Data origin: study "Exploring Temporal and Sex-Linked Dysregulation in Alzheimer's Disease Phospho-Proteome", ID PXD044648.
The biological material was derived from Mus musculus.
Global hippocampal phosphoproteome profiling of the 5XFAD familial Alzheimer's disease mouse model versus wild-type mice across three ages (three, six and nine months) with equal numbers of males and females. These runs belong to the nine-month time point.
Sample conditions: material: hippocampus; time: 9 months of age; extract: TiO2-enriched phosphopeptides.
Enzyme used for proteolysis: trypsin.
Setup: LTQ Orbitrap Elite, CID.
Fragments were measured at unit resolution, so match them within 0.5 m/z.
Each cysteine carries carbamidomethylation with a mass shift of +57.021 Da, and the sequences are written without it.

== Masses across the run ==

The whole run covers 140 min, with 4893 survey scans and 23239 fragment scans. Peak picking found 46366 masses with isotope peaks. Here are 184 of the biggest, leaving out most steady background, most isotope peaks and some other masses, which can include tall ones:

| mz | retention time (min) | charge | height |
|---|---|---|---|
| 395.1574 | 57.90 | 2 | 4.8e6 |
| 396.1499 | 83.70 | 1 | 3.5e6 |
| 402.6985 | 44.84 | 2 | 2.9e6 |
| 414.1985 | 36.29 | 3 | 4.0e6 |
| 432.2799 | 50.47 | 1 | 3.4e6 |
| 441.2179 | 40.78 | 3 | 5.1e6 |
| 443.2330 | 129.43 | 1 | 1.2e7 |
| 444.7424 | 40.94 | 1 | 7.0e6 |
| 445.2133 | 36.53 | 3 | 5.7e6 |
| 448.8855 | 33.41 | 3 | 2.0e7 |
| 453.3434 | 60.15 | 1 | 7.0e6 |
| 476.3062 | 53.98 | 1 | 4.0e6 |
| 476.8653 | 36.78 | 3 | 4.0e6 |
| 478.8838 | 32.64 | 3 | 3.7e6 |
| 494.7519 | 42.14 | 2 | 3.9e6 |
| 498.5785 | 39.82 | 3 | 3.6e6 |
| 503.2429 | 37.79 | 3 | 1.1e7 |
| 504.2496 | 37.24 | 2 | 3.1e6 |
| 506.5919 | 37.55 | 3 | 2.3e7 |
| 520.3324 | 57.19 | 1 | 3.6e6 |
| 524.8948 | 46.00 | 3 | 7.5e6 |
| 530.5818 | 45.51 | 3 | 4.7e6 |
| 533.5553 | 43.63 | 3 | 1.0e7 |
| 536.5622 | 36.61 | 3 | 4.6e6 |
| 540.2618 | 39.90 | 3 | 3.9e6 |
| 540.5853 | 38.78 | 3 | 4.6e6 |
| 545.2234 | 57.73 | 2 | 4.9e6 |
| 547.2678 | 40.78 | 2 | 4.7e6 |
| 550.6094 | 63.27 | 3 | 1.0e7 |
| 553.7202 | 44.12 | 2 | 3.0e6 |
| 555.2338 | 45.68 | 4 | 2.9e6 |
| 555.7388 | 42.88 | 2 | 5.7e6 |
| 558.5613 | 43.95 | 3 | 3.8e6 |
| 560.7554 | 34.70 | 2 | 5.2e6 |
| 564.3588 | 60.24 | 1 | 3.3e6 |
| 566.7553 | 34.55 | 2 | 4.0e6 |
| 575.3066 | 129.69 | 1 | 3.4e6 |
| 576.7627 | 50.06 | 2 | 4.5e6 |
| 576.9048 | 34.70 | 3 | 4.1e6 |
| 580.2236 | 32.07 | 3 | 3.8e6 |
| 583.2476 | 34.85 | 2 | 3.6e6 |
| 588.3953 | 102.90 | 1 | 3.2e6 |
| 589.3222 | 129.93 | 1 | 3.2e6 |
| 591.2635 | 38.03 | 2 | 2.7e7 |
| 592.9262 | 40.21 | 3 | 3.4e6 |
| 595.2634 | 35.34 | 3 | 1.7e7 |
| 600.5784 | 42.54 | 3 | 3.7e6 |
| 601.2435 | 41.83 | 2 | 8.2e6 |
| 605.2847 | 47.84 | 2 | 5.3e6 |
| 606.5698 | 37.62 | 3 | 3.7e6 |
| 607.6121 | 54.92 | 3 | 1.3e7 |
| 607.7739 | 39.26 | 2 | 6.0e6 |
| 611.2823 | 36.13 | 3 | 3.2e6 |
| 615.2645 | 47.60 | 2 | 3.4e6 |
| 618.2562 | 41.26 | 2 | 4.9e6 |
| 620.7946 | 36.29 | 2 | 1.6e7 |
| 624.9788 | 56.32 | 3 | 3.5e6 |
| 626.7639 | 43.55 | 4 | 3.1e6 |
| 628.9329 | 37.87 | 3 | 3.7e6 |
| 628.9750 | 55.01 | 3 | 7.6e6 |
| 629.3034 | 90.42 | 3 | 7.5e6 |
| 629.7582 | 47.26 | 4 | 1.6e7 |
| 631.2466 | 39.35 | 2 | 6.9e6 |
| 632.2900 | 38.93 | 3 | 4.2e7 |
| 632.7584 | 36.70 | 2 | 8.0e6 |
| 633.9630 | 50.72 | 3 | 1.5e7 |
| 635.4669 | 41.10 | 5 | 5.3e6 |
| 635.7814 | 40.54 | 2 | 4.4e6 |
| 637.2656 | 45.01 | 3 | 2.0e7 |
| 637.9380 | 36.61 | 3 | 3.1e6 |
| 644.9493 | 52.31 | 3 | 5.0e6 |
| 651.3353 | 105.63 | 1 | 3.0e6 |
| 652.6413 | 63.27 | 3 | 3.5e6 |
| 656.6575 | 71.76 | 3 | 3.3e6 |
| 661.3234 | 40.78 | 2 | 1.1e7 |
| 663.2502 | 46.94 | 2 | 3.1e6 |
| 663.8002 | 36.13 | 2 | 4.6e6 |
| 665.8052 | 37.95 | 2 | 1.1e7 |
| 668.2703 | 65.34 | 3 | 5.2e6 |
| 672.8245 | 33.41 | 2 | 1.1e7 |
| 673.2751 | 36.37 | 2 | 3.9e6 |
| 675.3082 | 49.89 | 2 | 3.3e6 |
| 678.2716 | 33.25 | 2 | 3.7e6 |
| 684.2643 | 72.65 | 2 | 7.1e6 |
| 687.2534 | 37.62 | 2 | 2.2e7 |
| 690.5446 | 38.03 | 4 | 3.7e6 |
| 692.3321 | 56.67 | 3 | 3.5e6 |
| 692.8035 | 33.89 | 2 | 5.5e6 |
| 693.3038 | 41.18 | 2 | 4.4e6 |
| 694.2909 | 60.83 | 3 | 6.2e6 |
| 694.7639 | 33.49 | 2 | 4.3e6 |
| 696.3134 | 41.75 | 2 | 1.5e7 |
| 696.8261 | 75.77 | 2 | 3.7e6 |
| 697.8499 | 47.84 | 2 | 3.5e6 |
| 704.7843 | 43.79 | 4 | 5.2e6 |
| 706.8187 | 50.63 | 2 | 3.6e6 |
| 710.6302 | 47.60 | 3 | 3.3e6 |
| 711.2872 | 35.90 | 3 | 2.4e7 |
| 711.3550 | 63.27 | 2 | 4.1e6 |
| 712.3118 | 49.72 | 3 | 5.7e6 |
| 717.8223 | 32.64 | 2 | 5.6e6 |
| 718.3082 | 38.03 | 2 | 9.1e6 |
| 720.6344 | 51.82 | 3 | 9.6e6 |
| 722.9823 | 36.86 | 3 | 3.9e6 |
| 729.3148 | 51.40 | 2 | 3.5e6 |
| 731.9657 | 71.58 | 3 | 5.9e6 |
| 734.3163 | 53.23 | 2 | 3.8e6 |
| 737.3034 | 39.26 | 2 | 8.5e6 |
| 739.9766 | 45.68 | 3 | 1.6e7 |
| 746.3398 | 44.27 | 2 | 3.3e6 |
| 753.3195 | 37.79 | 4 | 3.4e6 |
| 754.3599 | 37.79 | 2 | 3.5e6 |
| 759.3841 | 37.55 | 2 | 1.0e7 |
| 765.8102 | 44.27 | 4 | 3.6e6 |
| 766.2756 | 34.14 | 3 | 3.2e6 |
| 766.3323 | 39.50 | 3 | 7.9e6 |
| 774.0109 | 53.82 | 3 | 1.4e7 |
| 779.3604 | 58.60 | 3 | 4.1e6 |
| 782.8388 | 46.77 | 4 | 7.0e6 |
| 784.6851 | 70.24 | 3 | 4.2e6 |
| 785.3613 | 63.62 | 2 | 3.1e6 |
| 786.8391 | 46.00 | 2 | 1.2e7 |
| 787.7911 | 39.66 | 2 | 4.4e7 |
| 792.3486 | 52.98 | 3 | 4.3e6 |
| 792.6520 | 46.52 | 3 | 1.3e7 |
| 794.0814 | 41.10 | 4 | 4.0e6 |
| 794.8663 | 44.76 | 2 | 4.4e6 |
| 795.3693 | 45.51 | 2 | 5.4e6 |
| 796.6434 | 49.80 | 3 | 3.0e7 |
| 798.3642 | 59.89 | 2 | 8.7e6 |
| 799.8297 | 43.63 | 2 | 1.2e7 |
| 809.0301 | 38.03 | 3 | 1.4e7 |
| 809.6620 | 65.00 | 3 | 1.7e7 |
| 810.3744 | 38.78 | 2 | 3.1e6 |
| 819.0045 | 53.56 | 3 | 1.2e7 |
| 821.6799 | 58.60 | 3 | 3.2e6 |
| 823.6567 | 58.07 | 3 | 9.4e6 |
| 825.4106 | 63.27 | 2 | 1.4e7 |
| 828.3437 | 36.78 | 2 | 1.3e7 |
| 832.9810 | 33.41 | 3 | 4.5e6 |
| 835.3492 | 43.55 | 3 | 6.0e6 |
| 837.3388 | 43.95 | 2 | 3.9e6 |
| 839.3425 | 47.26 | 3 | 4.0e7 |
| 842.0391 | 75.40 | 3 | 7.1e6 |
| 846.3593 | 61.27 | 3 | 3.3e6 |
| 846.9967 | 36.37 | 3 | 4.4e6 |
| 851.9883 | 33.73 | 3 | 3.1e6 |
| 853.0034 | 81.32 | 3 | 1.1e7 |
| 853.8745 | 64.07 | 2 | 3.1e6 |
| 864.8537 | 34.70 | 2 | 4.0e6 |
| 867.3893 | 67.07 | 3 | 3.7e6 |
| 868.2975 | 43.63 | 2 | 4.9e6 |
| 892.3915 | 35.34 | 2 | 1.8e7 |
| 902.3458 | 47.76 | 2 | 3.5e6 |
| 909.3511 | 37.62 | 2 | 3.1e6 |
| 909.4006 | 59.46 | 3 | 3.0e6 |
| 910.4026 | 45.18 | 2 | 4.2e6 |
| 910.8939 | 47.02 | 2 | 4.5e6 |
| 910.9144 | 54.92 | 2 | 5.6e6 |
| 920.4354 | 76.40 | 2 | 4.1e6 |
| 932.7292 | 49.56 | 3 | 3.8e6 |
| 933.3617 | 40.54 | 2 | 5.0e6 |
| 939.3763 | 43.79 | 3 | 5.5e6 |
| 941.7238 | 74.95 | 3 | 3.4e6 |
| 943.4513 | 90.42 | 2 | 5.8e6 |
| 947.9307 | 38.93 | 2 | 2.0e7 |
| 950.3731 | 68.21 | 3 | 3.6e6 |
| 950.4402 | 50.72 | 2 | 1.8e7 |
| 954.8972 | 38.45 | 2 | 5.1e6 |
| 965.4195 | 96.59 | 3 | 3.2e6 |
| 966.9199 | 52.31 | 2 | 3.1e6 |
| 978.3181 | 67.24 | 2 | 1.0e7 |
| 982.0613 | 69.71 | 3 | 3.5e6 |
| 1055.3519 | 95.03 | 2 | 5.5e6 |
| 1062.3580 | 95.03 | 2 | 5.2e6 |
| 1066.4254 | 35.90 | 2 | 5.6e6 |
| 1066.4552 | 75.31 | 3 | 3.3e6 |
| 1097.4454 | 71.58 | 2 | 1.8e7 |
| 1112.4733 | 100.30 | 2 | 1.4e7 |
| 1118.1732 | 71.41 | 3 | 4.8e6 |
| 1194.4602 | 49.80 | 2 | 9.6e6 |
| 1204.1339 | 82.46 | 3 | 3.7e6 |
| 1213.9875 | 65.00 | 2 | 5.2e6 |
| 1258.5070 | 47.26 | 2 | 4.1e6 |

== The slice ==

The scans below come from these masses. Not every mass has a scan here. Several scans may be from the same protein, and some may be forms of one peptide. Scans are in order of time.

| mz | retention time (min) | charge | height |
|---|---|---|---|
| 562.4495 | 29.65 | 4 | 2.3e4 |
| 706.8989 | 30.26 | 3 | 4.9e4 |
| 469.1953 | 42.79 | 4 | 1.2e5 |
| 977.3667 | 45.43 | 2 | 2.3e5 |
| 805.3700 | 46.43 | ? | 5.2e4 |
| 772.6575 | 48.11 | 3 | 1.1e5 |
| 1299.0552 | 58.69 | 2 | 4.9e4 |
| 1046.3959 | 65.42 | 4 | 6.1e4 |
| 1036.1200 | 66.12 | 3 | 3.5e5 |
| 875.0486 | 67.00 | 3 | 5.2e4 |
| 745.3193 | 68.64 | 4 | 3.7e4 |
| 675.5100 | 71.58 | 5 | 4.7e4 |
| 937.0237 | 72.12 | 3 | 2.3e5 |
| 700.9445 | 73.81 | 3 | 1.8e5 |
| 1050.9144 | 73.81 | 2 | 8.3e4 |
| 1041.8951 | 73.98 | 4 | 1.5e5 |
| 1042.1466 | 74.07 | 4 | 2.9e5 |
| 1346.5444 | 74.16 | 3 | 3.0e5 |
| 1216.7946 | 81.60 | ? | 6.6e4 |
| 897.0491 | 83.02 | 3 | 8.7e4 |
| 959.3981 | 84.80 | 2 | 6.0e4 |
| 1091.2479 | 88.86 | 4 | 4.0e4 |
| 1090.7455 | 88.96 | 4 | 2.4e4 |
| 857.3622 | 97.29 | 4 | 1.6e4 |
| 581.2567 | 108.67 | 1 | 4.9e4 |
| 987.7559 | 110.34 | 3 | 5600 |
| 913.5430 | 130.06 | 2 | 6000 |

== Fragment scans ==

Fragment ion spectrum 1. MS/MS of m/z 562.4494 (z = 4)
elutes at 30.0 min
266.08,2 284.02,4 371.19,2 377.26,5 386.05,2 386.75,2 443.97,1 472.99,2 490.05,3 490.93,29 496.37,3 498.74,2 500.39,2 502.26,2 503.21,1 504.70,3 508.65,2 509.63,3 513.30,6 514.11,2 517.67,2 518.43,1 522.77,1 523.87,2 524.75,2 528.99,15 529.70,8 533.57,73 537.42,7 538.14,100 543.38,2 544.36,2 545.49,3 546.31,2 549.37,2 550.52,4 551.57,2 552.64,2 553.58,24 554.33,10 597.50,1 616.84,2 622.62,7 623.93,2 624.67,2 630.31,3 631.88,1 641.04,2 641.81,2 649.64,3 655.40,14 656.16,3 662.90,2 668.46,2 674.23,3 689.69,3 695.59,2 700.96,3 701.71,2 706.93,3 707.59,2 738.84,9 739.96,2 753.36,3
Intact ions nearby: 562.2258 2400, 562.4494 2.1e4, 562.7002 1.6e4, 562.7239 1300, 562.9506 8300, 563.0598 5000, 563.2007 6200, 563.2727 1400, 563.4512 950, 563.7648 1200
Marked peaks: 538.14 = precursor-H3PO4 4+, 528.99 = y13 3+, 655.40 = b16 3+, 738.84 = b12 2+, 689.69 = b12-H3PO4 2+, 753.36 = y6-H2O
Leading candidate: KDDS[Phospho]HS[Phospho]AEDSEDEKDDHK
Confidence: 55%
Other possibilities: KDDS[Phospho]HSAEDS[Phospho]EDEKDDHK [20%]; KDDSHS[Phospho]AEDS[Phospho]EDEKDDHK [20%]
The site of the modification is ambiguous.
From: Nuclear ubiquitous casein and cyclin-dependent kinase substrate 1 (Nucks1, Q80XU3)

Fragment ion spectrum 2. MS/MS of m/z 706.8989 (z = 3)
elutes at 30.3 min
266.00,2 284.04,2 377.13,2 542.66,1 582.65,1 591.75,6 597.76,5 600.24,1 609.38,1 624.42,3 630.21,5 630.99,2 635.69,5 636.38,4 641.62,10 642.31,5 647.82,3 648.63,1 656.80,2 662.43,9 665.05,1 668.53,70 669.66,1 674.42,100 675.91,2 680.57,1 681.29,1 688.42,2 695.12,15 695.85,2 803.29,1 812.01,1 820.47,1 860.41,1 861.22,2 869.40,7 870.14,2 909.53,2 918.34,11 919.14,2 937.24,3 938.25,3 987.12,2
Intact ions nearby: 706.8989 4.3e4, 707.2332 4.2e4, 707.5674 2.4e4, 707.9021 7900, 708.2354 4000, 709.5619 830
Marked peaks: 674.42 = precursor-H3PO4 3+, 668.53 = y16 3+, 918.34 = b15 2+, 591.75 = y9 2+, 642.31 = y5, 597.76 = y15-H3PO4 3+, 938.25 = b16-H3PO4 2+, 937.24 = b8, 284.04 = y2, 987.12 = b16 2+
Leading candidate: DDS[Phospho]HSAEDS[Phospho]EDEKDDHK
Confidence: 75%
Other possibilities: DDSHS[Phospho]AEDS[Phospho]EDEKDDHK [20%]
The site of the modification is ambiguous.
From: Nuclear ubiquitous casein and cyclin-dependent kinase substrate 1 (Nucks1, Q80XU3)

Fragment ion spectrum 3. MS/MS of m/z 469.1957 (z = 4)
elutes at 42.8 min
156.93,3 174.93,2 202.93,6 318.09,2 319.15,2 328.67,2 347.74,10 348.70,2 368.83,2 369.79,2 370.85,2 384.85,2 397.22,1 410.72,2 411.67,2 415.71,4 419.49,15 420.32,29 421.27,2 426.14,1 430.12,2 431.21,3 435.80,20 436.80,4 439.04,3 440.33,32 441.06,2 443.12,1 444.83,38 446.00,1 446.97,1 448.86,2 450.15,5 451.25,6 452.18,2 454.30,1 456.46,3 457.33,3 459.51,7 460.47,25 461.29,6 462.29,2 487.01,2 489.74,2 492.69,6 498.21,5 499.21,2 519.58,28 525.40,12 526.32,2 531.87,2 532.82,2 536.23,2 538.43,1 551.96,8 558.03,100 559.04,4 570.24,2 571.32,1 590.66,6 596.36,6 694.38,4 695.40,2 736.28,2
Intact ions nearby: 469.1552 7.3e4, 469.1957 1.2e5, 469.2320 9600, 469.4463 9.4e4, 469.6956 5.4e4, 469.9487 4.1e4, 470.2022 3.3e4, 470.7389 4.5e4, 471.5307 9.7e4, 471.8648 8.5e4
Marked peaks: 558.03 = y14 3+, 444.83 = precursor-H3PO4 4+, 519.58 = y13 3+, 460.47 = y8 2+, 347.74 = y6 2+, 202.93 = b2, 498.21 = y4, 694.38 = y6, 174.93 = a2, 318.09 = b3, 499.21 = y4 isotope
Leading candidate: SDDS[Phospho]KSSS[Phospho]PEPVTHLK
Confidence: 35%
Other possibilities: SDDSKS[Phospho]SS[Phospho]PEPVTHLK [20%]; SDDS[Phospho]KSS[Phospho]SPEPVTHLK [10%]; SDDSKSS[Phospho]S[Phospho]PEPVTHLK [10%]
The site of the modification is ambiguous.
From: Rho GTPase-activating protein 1 (Arhgap1, Q5FWK3), if the peptide is right

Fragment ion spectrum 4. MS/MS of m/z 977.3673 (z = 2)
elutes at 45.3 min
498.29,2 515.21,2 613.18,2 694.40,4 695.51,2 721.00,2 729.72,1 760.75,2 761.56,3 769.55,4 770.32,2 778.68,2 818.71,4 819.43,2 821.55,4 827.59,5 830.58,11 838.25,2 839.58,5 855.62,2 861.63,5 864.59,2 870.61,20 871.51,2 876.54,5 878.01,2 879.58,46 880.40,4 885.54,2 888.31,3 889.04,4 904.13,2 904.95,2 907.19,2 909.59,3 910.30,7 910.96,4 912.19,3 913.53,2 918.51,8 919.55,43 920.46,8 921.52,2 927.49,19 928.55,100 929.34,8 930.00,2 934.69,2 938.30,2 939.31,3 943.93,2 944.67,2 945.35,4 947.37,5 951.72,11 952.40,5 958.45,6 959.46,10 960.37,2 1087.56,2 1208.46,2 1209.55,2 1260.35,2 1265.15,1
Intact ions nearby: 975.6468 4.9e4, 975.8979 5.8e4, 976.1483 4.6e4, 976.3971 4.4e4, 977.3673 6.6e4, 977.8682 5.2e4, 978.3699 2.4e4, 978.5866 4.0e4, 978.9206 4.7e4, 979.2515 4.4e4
Marked peaks: 928.55 = precursor-H3PO4 2+, 694.40 = y6, 498.29 = y4, 1260.35 = b10, 515.21 = b5-H3PO4, 695.51 = y6 isotope
Leading candidate: SDDS[Phospho]KSS[Phospho]S[Phospho]PEPVTHLK
Confidence: 30%
Other possibilities: SDDS[Phospho]KS[Phospho]SS[Phospho]PEPVTHLK [25%]; S[Phospho]DDSKSS[Phospho]S[Phospho]PEPVTHLK [10%]; S[Phospho]DDSKS[Phospho]SS[Phospho]PEPVTHLK [5%]
The site of the modification is ambiguous.
From: Rho GTPase-activating protein 1 (Arhgap1, Q5FWK3), if the peptide is right

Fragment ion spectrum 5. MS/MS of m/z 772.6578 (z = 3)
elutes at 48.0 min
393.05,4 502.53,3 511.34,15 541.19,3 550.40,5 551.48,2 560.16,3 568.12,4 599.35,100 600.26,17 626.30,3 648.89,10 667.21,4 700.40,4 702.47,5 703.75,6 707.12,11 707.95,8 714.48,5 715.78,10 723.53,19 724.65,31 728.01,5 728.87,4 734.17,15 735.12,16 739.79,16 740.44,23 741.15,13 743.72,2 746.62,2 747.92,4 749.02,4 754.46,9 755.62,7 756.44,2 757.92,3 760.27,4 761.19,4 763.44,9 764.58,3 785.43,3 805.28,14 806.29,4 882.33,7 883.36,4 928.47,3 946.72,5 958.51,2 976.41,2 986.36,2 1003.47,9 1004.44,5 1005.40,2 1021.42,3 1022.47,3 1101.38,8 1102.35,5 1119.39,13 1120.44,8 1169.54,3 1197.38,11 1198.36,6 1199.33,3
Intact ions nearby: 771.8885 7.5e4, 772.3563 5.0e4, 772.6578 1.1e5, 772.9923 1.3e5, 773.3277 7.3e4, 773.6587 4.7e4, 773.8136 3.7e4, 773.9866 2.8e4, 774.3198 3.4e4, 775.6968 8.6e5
Marked peaks: 599.35 = y10 2+, 734.17 = b6, 511.34 = b10-H3PO4 2+, 805.28 = y7, 1119.39 = b10, 707.12 = b13-H3PO4 2+, 1197.38 = y10, 648.89 = y11 2+, 1101.38 = b10-H2O, 1120.44 = b10 isotope, 1198.36 = y10 isotope, 806.29 = y7 isotope, 1021.42 = b10-H3PO4, 986.36 = y8
Leading candidate: EKS[Phospho]PPDQSAVPNT[Phospho]PPST[Phospho]PVK
Confidence: 55%
Other possibilities: EKS[Phospho]PPDQSAVPNT[Phospho]PPS[Phospho]TPVK [25%]
The site of the modification is ambiguous.
From: Alpha-adducin (Add1, Q9QYC0), if the peptide is right

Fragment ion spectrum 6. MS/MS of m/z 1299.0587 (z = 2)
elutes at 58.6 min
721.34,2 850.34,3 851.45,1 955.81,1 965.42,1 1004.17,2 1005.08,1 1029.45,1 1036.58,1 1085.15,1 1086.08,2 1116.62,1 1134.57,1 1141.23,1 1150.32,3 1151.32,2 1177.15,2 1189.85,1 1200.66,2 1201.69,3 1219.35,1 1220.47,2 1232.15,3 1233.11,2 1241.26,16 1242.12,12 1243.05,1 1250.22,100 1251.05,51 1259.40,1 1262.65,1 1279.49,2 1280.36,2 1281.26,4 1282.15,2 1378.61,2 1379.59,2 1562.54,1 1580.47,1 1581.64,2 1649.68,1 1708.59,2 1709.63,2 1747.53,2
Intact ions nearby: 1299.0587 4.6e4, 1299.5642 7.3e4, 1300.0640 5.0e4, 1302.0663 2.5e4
Marked peaks: 1250.22 = precursor-H3PO4 2+, 850.34 = y8, 1378.61 = y13, 1379.59 = y13 isotope, 1220.47 = b11-H3PO4, 721.34 = y7, 965.42 = y9, 851.45 = y8 isotope, 1649.68 = b15-H3PO4
Leading candidate: ISENYS[Phospho]DKSDVENADESSSSILK
Confidence: 45%
Other possibilities: IS[Phospho]ENYSDKSDVENADESSSSILK [30%]; ISENYSDKS[Phospho]DVENADESSSSILK [15%]
The site of the modification is ambiguous.
From: Electrogenic sodium bicarbonate cotransporter 1 (Slc4a4, O88343)

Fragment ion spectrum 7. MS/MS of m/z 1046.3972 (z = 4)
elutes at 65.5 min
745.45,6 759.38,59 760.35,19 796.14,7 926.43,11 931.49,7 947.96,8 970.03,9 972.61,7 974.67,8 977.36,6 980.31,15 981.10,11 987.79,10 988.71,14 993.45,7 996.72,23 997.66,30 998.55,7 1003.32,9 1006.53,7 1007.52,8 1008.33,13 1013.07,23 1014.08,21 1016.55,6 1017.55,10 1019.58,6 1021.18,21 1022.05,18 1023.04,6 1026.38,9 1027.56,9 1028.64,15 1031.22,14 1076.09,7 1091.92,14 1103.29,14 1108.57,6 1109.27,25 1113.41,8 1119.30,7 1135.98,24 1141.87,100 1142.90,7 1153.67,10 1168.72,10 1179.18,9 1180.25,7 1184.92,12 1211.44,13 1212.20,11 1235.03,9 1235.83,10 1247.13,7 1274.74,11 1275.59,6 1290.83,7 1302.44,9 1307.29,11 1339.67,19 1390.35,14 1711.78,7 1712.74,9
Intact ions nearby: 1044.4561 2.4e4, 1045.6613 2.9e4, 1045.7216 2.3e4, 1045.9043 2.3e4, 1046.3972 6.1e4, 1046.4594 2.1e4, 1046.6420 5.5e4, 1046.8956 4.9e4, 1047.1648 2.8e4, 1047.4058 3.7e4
Marked peaks: none
Leading candidate: unassigned

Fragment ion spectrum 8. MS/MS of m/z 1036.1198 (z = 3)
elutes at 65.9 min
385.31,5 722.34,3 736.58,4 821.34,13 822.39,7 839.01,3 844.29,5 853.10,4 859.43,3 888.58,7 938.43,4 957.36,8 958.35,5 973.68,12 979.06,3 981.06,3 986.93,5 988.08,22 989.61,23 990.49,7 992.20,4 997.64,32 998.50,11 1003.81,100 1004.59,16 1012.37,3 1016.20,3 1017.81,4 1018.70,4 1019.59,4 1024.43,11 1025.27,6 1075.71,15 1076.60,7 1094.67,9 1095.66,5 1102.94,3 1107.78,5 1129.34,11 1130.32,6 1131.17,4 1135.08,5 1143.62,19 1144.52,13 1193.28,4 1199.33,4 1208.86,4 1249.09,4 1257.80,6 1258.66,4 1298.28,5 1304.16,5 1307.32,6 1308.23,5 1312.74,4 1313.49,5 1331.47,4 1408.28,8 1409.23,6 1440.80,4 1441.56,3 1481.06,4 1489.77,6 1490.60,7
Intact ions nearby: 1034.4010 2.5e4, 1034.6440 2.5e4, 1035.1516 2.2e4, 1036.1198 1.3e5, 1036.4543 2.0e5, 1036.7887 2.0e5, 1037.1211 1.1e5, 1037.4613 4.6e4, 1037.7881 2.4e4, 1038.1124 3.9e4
Marked peaks: 1003.81 = precursor-H3PO4 3+, 989.61 = b19 2+ or b9, 1143.62 = y22 2+, 1075.71 = b21 2+, 821.34 = b7, 1129.34 = y10, 1094.67 = y22-H3PO4 2+ or y21 2+, 1408.28 = y27 2+, 957.36 = y8, 888.58 = b17 2+, 822.39 = b7 isotope, 1307.32 = y25 2+, 1130.32 = y10 isotope, 1489.77 = y28 2+, 958.35 = y8 isotope, 1313.49 = y12-H2O, 385.31 = y3, 1312.74 = b26-H3PO4 2+, 1193.28 = y23 2+, 1440.80 = y28-H3PO4 2+, 1331.47 = y12, 722.34 = b6, 1016.20 = y19 2+, 859.43 = y8-H3PO4
Leading candidate: KYSDVEVPASVTGHSFASDGDSGTCS[Phospho]PLR
Confidence: 80%
Other possibilities: KYSDVEVPASVTGHSFASDGDS[Phospho]GTCSPLR [10%]; KYSDVEVPASVTGHSFASDGDSGT[Phospho]CSPLR [10%]
The site of the modification is ambiguous.
From: Alpha-adducin (Add1, Q9QYC0)

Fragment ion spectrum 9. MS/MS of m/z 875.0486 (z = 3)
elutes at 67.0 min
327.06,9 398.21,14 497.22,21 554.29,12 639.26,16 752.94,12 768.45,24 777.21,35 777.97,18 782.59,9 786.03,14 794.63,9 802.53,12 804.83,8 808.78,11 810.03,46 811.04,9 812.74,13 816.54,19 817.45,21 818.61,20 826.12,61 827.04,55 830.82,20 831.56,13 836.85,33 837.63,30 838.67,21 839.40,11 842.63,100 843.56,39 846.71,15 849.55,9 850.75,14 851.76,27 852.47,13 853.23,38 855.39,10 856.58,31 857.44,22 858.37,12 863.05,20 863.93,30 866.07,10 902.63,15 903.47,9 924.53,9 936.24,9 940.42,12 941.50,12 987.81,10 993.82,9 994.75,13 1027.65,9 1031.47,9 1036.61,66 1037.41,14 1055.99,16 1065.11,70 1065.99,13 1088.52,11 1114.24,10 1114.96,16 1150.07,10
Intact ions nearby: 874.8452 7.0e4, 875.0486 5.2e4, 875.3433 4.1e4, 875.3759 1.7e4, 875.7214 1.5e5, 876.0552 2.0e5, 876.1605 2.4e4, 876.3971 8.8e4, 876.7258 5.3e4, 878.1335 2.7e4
Marked peaks: none
Leading candidate: none found

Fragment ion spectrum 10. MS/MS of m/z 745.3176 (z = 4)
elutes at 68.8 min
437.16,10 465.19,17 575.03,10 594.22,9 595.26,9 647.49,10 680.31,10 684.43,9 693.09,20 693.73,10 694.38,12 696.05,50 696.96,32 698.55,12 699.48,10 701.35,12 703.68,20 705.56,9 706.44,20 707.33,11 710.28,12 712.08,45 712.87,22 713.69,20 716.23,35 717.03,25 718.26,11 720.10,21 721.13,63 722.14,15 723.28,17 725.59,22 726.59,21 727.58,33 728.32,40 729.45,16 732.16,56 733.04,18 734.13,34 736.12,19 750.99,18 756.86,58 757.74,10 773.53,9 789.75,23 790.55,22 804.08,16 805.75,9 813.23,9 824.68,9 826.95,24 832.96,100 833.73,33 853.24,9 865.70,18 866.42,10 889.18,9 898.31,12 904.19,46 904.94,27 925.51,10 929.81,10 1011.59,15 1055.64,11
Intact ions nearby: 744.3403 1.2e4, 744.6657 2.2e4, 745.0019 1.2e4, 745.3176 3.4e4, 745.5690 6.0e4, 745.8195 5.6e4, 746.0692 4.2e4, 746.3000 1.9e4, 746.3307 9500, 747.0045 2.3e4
Marked peaks: 721.13 = precursor-H3PO4 4+, 712.08 = y5, 693.09 = b6, 465.19 = b4, 1011.59 = b20 2+, 925.51 = b18 2+, 594.22 = b5, 813.23 = y6
Leading candidate: YSDVEVPASVTGHSFASDGDSGTCS[Phospho]PLR
Confidence: 80%
Other possibilities: none
From: Alpha-adducin (Add1, Q9QYC0), if the peptide is right

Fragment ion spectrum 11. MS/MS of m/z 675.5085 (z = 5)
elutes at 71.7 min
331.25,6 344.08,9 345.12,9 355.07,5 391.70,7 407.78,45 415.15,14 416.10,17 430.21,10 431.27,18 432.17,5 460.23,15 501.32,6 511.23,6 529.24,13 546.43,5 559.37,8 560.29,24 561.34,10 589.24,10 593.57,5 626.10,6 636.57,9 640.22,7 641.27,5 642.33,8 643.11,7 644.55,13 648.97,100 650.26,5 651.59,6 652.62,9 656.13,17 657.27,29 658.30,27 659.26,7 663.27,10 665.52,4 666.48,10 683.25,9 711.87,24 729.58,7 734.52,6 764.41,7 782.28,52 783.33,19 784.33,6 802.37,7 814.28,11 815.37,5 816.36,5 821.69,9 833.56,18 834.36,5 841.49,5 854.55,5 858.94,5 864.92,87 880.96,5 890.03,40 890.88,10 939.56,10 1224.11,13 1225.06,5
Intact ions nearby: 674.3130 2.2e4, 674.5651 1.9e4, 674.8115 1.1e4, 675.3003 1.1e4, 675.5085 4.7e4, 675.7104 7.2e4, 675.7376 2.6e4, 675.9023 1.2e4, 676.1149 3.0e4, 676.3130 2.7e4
Marked peaks: 864.92 = y22 3+, 782.28 = b8, 407.78 = y7 2+, 783.33 = b8 isotope, 656.13 = precursor-H3PO4 5+, 460.23 = y4, 1224.11 = b22 2+, 814.28 = y7, 589.24 = y5, 683.25 = b7, 764.41 = b8-H2O, 815.37 = y7 isotope
Leading candidate: SPPDQSAVPNT[Phospho]PPST[Phospho]PVKLEEDLPQEPTSR
Confidence: 35%
Other possibilities: SPPDQSAVPNT[Phospho]PPS[Phospho]TPVKLEEDLPQEPTSR [20%]; SPPDQSAVPNTPPS[Phospho]T[Phospho]PVKLEEDLPQEPTSR [5%]
The site of the modification is ambiguous.
From: Alpha-adducin (Add1, Q9QYC0), if the peptide is right

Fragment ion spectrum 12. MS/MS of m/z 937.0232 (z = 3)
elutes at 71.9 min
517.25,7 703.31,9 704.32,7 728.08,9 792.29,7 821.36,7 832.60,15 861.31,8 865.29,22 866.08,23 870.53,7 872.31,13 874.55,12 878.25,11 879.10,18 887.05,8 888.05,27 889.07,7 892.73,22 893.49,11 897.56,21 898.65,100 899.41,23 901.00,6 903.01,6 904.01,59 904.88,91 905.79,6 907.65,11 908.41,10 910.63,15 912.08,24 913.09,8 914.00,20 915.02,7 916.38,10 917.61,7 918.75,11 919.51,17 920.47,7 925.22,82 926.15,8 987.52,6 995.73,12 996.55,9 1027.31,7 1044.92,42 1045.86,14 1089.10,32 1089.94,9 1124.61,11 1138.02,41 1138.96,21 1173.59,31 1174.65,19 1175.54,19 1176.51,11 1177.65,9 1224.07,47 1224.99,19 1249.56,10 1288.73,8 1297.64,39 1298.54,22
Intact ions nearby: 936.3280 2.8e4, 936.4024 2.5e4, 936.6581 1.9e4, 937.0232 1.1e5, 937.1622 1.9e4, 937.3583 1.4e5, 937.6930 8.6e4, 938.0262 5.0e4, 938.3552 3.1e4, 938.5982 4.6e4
Marked peaks: 904.01 = precursor-H3PO4 3+, 1224.07 = y19 2+, 1044.92 = y16 2+, 1138.02 = y17 2+, 1297.64 = y20 2+, 1089.10 = y17-H3PO4 2+, 1173.59 = y18 2+, 919.51 = b8-H3PO4, 832.60 = y13 2+, 1124.61 = y18-H3PO4 2+, 918.75 = b14 2+, 1249.56 = y10-NH3, 703.31 = b6-H2O, 861.31 = y7, 920.47 = b8-H3PO4 isotope
Leading candidate: NTFTAWS[Phospho]EEDS[Phospho]DYEIDDRDVNK
Confidence: 45%
Other possibilities: NTFTAWSEEDS[Phospho]DY[Phospho]EIDDRDVNK [45%]; NTFTAWS[Phospho]EEDSDY[Phospho]EIDDRDVNK [5%]
The site of the modification is ambiguous.
From: La-related protein 1 (Larp1, Q6ZQ58)

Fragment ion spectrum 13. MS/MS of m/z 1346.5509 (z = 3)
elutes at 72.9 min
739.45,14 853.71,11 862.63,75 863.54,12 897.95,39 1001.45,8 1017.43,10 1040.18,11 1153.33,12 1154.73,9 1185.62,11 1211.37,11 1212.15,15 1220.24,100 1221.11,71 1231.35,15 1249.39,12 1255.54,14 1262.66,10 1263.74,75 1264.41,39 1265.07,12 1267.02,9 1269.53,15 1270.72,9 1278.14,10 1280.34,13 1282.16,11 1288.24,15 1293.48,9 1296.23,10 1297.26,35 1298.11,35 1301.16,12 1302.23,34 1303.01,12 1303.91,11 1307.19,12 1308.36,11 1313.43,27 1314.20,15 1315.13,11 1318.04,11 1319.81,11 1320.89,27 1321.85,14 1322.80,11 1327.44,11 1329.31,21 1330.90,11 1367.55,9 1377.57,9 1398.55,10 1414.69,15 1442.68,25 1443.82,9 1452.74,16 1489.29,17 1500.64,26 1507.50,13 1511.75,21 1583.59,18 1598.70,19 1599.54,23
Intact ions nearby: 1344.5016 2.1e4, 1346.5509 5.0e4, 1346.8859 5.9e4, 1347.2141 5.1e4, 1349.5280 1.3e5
Marked peaks: 1220.24 = y22 2+, 862.63 = y16 2+, 1263.74 = y23 2+, 897.95 = y17 2+, 1511.75 = b14, 1598.70 = b15, 1452.74 = y13, 1269.53 = b12, 1398.55 = b13, 1154.73 = b11, 1270.72 = b12 isotope
Leading candidate: AAS[Phospho]GITNQMSIDELSPCEEEAPSSPAEDEHNQNGNLD selected as M+1
Confidence: 35%
Other possibilities: AASGITNQMS[Phospho]IDELSPCEEEAPSSPAEDEHNQNGNLD selected as M+1 [30%]; AASGIT[Phospho]NQMSIDELSPCEEEAPSSPAEDEHNQNGNLD selected as M+1 [20%]
The site of the modification is ambiguous.
From: Dual specificity calcium/calmodulin-dependent 3',5'-cyclic nucleotide phosphodiesterase 1B (Pde1b, Q01065)

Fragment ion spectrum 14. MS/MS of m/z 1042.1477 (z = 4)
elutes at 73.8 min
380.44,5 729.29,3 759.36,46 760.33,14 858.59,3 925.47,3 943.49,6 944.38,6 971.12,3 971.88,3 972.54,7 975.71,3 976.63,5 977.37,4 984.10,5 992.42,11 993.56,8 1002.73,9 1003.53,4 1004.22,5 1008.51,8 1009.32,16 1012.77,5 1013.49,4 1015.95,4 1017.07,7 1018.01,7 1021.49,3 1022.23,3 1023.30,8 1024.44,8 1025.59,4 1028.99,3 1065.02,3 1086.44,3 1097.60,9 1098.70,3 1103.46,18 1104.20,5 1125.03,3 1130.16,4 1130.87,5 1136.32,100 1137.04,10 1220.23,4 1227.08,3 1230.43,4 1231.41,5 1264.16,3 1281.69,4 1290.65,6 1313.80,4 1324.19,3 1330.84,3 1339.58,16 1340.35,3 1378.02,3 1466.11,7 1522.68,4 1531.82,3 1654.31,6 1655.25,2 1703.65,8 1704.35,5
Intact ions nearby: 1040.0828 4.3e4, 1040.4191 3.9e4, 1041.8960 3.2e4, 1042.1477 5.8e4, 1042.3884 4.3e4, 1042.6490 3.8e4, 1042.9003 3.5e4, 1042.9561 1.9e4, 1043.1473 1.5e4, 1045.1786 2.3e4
Marked peaks: 1136.32 = b29 3+, 759.36 = y7, 1103.46 = y10, 1339.58 = b22 2+, 760.33 = y7 isotope, 972.54 = y9, 1290.65 = b22-H3PO4 2+, 1013.49 = b8-H3PO4, 858.59 = y8
Leading candidate: EETEYEYS[Phospho]GS[Phospho]EEEDDSHGEEGEPSSIMNVPGESTLR selected as M+1
Confidence: 10%
Other possibilities: EETEYEYS[Phospho]GSEEEDDS[Phospho]HGEEGEPSSIMNVPGESTLR selected as M+1 [10%]; EETEYEYSGS[Phospho]EEEDDS[Phospho]HGEEGEPSSIMNVPGESTLR selected as M+1 [10%]
The site of the modification is ambiguous.
From: Misshapen-like kinase 1 (Mink1, Q9JM52), if the peptide is right

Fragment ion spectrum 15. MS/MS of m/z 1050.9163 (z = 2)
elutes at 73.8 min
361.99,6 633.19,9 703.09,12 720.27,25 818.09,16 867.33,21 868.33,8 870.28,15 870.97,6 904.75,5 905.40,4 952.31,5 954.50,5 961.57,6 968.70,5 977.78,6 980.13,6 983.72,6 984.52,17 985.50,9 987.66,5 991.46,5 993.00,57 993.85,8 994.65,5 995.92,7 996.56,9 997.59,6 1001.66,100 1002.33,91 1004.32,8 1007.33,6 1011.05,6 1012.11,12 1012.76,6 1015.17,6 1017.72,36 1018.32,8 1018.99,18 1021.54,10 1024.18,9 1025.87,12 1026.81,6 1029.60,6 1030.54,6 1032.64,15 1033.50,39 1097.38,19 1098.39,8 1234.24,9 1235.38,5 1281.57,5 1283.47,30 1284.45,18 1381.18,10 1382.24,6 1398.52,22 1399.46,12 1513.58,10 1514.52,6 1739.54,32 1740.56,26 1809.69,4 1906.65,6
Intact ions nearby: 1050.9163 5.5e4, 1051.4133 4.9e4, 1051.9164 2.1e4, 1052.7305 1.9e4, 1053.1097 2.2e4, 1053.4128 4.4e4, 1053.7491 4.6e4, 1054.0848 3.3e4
Marked peaks: 1001.66 = precursor-H3PO4 2+, 1739.54 = y14, 1283.47 = y10, 1740.56 = y14 isotope, 720.27 = y6, 1398.52 = y11, 867.33 = y7, 1097.38 = y9, 1284.45 = y10 isotope, 818.09 = b7, 870.28 = y14 2+, 1399.46 = y11 isotope, 703.09 = b6, 1513.58 = y12, 1234.24 = b10, 996.56 = y8, 633.19 = y5, 1098.39 = y9 isotope, 1004.32 = b8, 868.33 = y7 isotope, 1007.33 = b9-H3PO4, 361.99 = b3, 997.59 = y8 isotope, 1906.65 = y15, 1514.52 = y12 isotope, 1235.38 = b10 isotope, 904.75 = y15-H3PO4 2+
Leading candidate: GHS[Phospho]PEDDWTEFSSEEIR
Confidence: 99%
Other possibilities: none
From: 480-kDa ankyrinG (Ank3, W6PPR4)

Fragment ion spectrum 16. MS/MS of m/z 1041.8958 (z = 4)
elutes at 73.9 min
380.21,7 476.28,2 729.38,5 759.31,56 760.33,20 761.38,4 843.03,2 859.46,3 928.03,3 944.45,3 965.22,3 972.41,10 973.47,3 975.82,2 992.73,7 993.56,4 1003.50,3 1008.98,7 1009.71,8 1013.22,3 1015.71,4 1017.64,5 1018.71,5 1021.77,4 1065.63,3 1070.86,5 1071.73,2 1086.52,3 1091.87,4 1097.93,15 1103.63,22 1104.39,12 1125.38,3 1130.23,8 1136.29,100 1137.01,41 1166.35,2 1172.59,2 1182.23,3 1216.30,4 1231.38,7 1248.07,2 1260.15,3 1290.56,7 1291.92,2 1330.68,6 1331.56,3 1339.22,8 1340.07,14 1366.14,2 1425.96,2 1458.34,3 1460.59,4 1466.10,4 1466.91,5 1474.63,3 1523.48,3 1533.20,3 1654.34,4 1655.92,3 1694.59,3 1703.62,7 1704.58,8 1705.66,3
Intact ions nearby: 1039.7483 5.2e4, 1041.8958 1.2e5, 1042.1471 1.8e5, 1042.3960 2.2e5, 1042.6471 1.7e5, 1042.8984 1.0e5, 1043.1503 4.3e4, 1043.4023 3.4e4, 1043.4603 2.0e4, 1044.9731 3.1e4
Marked peaks: 759.31 = y7, 1103.63 = y10, 760.33 = y7 isotope, 1097.93 = y21-H3PO4 2+, 972.41 = y9, 1290.56 = b22-H3PO4 2+, 380.21 = y7 2+, 944.45 = b7, 973.47 = y9 isotope, 1086.52 = y10-NH3, 1013.22 = b8-H3PO4, 1425.96 = b25-H3PO4 2+, 476.28 = y4
Leading candidate: EETEYEYS[Phospho]GSEEEDDS[Phospho]HGEEGEPSSIMNVPGESTLR
Confidence: 20%
Other possibilities: EETEYEYSGS[Phospho]EEEDDS[Phospho]HGEEGEPSSIMNVPGESTLR [15%]; EETEYEYS[Phospho]GS[Phospho]EEEDDSHGEEGEPSSIMNVPGESTLR [15%]; EET[Phospho]EYEYSGSEEEDDS[Phospho]HGEEGEPSSIMNVPGESTLR [5%]
The site of the modification is ambiguous.
From: Misshapen-like kinase 1 (Mink1, Q9JM52), if the peptide is right

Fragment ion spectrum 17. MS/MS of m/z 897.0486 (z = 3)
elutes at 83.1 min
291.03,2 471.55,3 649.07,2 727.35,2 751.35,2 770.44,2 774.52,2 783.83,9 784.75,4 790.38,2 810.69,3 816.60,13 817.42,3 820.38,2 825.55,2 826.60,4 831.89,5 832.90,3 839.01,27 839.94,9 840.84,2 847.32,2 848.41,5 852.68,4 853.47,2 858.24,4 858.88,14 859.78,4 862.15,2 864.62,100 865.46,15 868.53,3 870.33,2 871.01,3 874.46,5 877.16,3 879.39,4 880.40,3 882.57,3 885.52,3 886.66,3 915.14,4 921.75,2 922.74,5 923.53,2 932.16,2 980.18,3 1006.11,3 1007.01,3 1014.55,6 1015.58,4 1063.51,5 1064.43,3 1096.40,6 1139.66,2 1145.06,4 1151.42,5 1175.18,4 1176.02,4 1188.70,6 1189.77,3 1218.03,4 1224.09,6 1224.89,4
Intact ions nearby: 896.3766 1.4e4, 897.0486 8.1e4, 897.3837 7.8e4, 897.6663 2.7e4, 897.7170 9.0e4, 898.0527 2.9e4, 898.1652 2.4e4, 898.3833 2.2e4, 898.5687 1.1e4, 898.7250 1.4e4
Marked peaks: 864.62 = precursor-H3PO4 3+, 839.01 = y16 2+, 816.60 = y22 3+, 783.83 = y22-H3PO4 3+, 1188.70 = y21 2+, 1014.55 = y19-H3PO4 2+, 1224.09 = y22 2+, 1063.51 = y19 2+, 1175.18 = y22-H3PO4 2+, 1145.06 = y20 2+, 980.18 = y18 2+, 649.07 = y12 2+, 1139.66 = y21-H3PO4 2+, 727.35 = y7
Leading candidate: LEASYS[Phospho]DS[Phospho]PPGEEDLLVHVAEGSK
Confidence: 95%
Other possibilities: none
From: Autophagy-related protein 9A (Atg9a, Q68FE2)

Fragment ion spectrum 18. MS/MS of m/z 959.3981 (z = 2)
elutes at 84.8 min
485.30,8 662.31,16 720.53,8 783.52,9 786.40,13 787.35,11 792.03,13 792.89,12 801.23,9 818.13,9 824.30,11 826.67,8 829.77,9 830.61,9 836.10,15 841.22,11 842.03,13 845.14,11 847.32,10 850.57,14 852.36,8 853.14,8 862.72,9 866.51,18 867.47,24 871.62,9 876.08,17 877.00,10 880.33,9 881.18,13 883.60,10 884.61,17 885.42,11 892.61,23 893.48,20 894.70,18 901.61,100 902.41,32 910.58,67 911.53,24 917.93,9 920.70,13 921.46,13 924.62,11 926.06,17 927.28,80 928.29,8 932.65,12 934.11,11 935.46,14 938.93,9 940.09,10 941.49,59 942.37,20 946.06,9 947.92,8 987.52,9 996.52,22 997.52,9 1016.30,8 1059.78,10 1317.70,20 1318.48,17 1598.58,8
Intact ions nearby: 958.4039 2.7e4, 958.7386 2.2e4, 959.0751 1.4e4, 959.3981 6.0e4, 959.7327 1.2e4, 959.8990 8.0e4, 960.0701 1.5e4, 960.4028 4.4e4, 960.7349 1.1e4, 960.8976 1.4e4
Marked peaks: 910.58 = precursor-H3PO4 2+, 996.52 = y9, 1317.70 = y12, 786.40 = y7, 824.30 = b9-H3PO4, 845.14 = b17-H3PO4 2+, 997.52 = y9 isotope, 880.33 = y16 2+, 1598.58 = b15
Leading candidate: SATSSS[Phospho]PGS[Phospho]PLHSLETSL
Confidence: 60%
Other possibilities: SATSSS[Phospho]PGS[Phospho]PIHSLETSL [15%]; SATS[Phospho]SSPGS[Phospho]PIHSLETSL [10%]; SATSS[Phospho]SPGS[Phospho]PIHSLETSL [10%]
From: Plasma membrane calcium-transporting ATPase 1 (Atp2b1, G5E829) (or a close relative)

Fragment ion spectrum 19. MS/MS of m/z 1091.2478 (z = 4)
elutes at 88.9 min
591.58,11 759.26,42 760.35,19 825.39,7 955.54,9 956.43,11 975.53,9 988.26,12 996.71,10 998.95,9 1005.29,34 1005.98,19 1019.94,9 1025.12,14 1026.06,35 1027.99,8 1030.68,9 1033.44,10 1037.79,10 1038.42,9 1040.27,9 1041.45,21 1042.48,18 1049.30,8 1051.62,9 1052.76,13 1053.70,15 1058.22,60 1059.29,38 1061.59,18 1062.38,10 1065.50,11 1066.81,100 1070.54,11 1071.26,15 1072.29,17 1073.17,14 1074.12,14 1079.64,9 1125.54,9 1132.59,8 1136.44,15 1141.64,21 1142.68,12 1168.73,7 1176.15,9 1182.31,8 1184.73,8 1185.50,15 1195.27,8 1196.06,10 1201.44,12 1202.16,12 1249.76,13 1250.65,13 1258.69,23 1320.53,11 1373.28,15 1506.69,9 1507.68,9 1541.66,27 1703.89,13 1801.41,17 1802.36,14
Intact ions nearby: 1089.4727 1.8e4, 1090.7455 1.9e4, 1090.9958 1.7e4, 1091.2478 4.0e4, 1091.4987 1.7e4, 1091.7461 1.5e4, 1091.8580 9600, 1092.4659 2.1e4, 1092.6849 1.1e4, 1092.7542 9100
Marked peaks: 759.26 = y6, 1026.06 = y27 3+, 1258.69 = b23 2+, 1141.64 = b21 2+, 760.35 = y6 isotope, 1185.50 = b22 2+, 1249.76 = b23-H2O 2+, 988.26 = y26 3+, 591.58 = y10 2+, 996.71 = y17 2+, 1176.15 = b22-H2O 2+, 998.95 = b18 2+, 1506.69 = b28 2+, 955.54 = y8, 1132.59 = b21-H2O 2+, 1182.31 = y21 2+, 825.39 = y15-H3PO4 2+
Leading candidate: DEPSEEAPMELGLKDPEEATLSFPAQSLS[Phospho]PEPVPQEEEK selected as M+2
Confidence: 65%
Other possibilities: DEPS[Phospho]EEAPMELGLKDPEEATLSFPAQSLSPEPVPQEEEK selected as M+2 [15%]
The site of the modification is ambiguous.
From: Amyloid beta precursor protein binding family B member 1 (Apbb1, Q9QXJ1), if the peptide is right

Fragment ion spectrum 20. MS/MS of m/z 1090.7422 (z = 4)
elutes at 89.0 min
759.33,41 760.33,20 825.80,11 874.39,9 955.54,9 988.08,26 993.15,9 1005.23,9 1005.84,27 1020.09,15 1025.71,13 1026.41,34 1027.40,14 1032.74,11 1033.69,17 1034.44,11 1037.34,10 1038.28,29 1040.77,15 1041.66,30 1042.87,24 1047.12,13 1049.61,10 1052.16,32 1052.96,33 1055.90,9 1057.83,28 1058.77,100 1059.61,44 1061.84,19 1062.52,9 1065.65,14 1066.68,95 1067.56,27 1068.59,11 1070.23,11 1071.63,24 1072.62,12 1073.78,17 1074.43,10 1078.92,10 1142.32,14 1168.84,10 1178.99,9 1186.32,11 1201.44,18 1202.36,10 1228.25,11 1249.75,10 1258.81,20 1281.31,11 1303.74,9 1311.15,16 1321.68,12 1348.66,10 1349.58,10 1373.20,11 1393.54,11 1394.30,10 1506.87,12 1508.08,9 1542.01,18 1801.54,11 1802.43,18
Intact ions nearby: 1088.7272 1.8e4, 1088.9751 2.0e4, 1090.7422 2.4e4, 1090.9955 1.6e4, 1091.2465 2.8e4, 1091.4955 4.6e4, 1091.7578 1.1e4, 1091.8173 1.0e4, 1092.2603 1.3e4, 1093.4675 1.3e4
Marked peaks: 1066.68 = precursor-H3PO4 4+, 759.33 = y6, 760.33 = y6 isotope, 1258.81 = b23 2+, 1506.87 = b28 2+, 1801.54 = b33 2+, 1034.44 = b19 2+, 1249.75 = b23-H2O 2+, 1348.66 = y11, 1349.58 = y11 isotope, 955.54 = y8
Leading candidate: DEPSEEAPMELGLKDPEEATLSFPAQSLS[Phospho]PEPVPQEEEK
Confidence: 85%
Other possibilities: none
From: Amyloid beta precursor protein binding family B member 1 (Apbb1, Q9QXJ1)

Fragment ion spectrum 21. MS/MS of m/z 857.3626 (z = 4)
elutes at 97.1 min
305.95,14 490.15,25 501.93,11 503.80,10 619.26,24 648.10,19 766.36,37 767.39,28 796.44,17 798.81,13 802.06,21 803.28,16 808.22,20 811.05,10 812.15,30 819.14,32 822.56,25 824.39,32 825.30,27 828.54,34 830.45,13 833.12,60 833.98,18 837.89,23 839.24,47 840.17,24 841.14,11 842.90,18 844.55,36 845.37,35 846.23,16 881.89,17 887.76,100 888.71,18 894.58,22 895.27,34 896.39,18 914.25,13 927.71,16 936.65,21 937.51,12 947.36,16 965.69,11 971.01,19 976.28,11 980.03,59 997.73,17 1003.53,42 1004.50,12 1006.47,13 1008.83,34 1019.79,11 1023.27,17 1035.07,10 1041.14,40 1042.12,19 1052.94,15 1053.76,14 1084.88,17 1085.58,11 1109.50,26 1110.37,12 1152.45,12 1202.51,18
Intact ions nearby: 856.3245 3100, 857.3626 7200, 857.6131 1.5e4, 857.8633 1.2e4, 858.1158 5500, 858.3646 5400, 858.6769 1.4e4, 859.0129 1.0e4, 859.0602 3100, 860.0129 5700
Marked peaks: 887.76 = b24 3+, 833.12 = precursor-H3PO4 4+, 1003.53 = b27 3+, 1041.14 = b28 3+, 766.36 = y6, 844.55 = b23 3+, 895.27 = y7, 1109.50 = b20 2+, 490.15 = y4 or b4-H2O, 619.26 = y5, 894.58 = y24 3+, 896.39 = y7 isotope, 1202.51 = b22 2+, 1023.27 = y8, 1052.94 = b19 2+, 305.95 = y2, 914.25 = b8, 1006.47 = y8-NH3 or y27 3+, 1152.45 = y9, 501.93 = b10-H3PO4 2+
Leading candidate: SRS[Phospho]PGT[Phospho]PAGEGSGS[Phospho]PPKWQIGEQEFEALMR
Confidence: 40%
Other possibilities: S[Phospho]RS[Phospho]PGTPAGEGSGS[Phospho]PPKWQIGEQEFEALMR [20%]; S[Phospho]RSPGT[Phospho]PAGEGSGS[Phospho]PPKWQIGEQEFEALMR [10%]; SRS[Phospho]PGT[Phospho]PAGEGS[Phospho]GSPPKWQIGEQEFEALMR [10%]
The site of the modification is ambiguous.
From: Alpha-adducin (Add1, Q9QYC0), if the peptide is right

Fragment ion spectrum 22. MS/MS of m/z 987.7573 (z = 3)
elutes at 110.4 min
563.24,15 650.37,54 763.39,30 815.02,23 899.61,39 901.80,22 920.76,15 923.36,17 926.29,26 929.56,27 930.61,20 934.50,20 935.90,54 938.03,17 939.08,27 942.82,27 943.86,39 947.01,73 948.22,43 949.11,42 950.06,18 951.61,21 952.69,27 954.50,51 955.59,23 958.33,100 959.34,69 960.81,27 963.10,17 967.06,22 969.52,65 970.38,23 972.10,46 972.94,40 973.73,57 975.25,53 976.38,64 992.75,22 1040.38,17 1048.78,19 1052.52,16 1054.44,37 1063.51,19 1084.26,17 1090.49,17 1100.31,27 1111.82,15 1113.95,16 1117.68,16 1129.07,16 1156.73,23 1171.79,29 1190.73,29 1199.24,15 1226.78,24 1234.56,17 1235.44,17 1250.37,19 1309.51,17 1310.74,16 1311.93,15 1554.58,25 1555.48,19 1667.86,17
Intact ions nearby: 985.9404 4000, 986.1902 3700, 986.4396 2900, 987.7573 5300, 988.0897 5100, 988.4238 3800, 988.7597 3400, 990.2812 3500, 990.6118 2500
Marked peaks: 969.52 = b8, 650.37 = y6, 1054.44 = y18 2+, 763.39 = y7, 1100.31 = b18 2+, 1554.58 = b13, 1226.78 = b21-H2O 2+, 970.38 = b8 isotope, 1156.73 = b19 2+, 1555.48 = b13 isotope, 1084.26 = b9, 1235.44 = b21 2+, 1309.51 = b22 2+, 1667.86 = b14, 1199.24 = b10, 563.24 = y5
Leading candidate: DLLDDS[Phospho]DDDDIEILEECIISAM[Oxidation]PTK
Confidence: 90%
Other possibilities: none
From: Adenomatous polyposis coli protein (Apc, Q61315)

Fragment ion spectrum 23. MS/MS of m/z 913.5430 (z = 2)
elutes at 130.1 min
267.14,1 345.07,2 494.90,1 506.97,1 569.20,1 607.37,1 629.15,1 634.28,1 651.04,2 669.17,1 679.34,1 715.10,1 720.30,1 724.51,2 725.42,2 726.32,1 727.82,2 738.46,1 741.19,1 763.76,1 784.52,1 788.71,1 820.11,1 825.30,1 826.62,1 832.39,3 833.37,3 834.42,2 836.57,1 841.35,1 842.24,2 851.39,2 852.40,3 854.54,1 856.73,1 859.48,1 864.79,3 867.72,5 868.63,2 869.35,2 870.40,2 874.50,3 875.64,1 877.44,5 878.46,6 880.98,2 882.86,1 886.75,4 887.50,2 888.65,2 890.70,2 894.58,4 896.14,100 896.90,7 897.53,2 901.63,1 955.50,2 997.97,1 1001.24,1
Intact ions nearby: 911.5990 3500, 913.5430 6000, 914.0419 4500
Marked peaks: 877.44 = y15 2+, 852.40 = y7-H2O, 870.40 = y7, 651.04 = y11 2+
Leading candidate: AVKIISNQTLKPRNDK selected as M+1
Confidence: 35%
Other possibilities: ESALLLPSLLLVAAYPR [20%]
Different peptides fit this precursor.

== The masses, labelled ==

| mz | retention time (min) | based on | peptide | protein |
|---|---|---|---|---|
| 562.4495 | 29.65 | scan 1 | KDDS[Phospho]HS[Phospho]AEDSEDEKDDHK (site uncertain) | Nucks1 |
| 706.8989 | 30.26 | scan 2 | DDS[Phospho]HSAEDS[Phospho]EDEKDDHK (site uncertain) | Nucks1 |
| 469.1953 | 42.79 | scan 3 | SDDS[Phospho]KSSS[Phospho]PEPVTHLK (only a guess) | Arhgap1, if the peptide is right |
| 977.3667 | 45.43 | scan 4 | SDDS[Phospho]KSS[Phospho]S[Phospho]PEPVTHLK (only a guess) | Arhgap1, if the peptide is right |
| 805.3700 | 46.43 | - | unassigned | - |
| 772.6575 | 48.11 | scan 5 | EKS[Phospho]PPDQSAVPNT[Phospho]PPST[Phospho]PVK (uncertain) | Add1, if the peptide is right |
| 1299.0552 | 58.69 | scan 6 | ISENYS[Phospho]DKSDVENADESSSSILK (site uncertain) | Slc4a4 |
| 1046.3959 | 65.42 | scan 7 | unassigned | - |
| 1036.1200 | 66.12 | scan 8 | KYSDVEVPASVTGHSFASDGDSGTCS[Phospho]PLR (site uncertain) | Add1 |
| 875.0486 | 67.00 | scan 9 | unassigned | - |
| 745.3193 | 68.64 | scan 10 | YSDVEVPASVTGHSFASDGDSGTCS[Phospho]PLR (uncertain) | Add1, if the peptide is right |
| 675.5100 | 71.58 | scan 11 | SPPDQSAVPNT[Phospho]PPST[Phospho]PVKLEEDLPQEPTSR (only a guess) | Add1, if the peptide is right |
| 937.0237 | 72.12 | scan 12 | NTFTAWS[Phospho]EEDS[Phospho]DYEIDDRDVNK (site uncertain) | Larp1 |
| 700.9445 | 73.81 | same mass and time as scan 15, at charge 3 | GHS[Phospho]PEDDWTEFSSEEIR | Ank3 |
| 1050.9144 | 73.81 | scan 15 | GHS[Phospho]PEDDWTEFSSEEIR | Ank3 |
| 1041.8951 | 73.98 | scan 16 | EETEYEYS[Phospho]GSEEEDDS[Phospho]HGEEGEPSSIMNVPGESTLR (only a guess) | Mink1, if the peptide is right |
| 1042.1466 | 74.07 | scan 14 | EETEYEYS[Phospho]GS[Phospho]EEEDDSHGEEGEPSSIMNVPGESTLR selected as M+1 (only a guess) | Mink1, if the peptide is right |
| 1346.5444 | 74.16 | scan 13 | AAS[Phospho]GITNQMSIDELSPCEEEAPSSPAEDEHNQNGNLD selected as M+1 (site uncertain) | Pde1b |
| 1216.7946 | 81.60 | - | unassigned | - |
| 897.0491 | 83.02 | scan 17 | LEASYS[Phospho]DS[Phospho]PPGEEDLLVHVAEGSK | Atg9a |
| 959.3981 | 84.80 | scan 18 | SATSSS[Phospho]PGS[Phospho]PLHSLETSL (site uncertain) | Atp2b1 (or a close relative) |
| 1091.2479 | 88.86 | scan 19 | DEPSEEAPMELGLKDPEEATLSFPAQSLS[Phospho]PEPVPQEEEK selected as M+2 (uncertain) | Apbb1, if the peptide is right |
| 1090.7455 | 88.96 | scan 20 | DEPSEEAPMELGLKDPEEATLSFPAQSLS[Phospho]PEPVPQEEEK | Apbb1 |
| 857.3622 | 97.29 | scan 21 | SRS[Phospho]PGT[Phospho]PAGEGSGS[Phospho]PPKWQIGEQEFEALMR (only a guess) | Add1, if the peptide is right |
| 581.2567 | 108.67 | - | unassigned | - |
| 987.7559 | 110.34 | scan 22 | DLLDDS[Phospho]DDDDIEILEECIISAM[Oxidation]PTK | Apc |
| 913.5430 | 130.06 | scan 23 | AVKIISNQTLKPRNDK selected as M+1 (only a guess) | - |

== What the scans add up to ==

- Scans 1 and 2: 2 peptides of Nuclear ubiquitous casein and cyclin-dependent kinase substrate 1 (Nucks1, Q80XU3). These scans cover residues 70-87 of its 234 residues.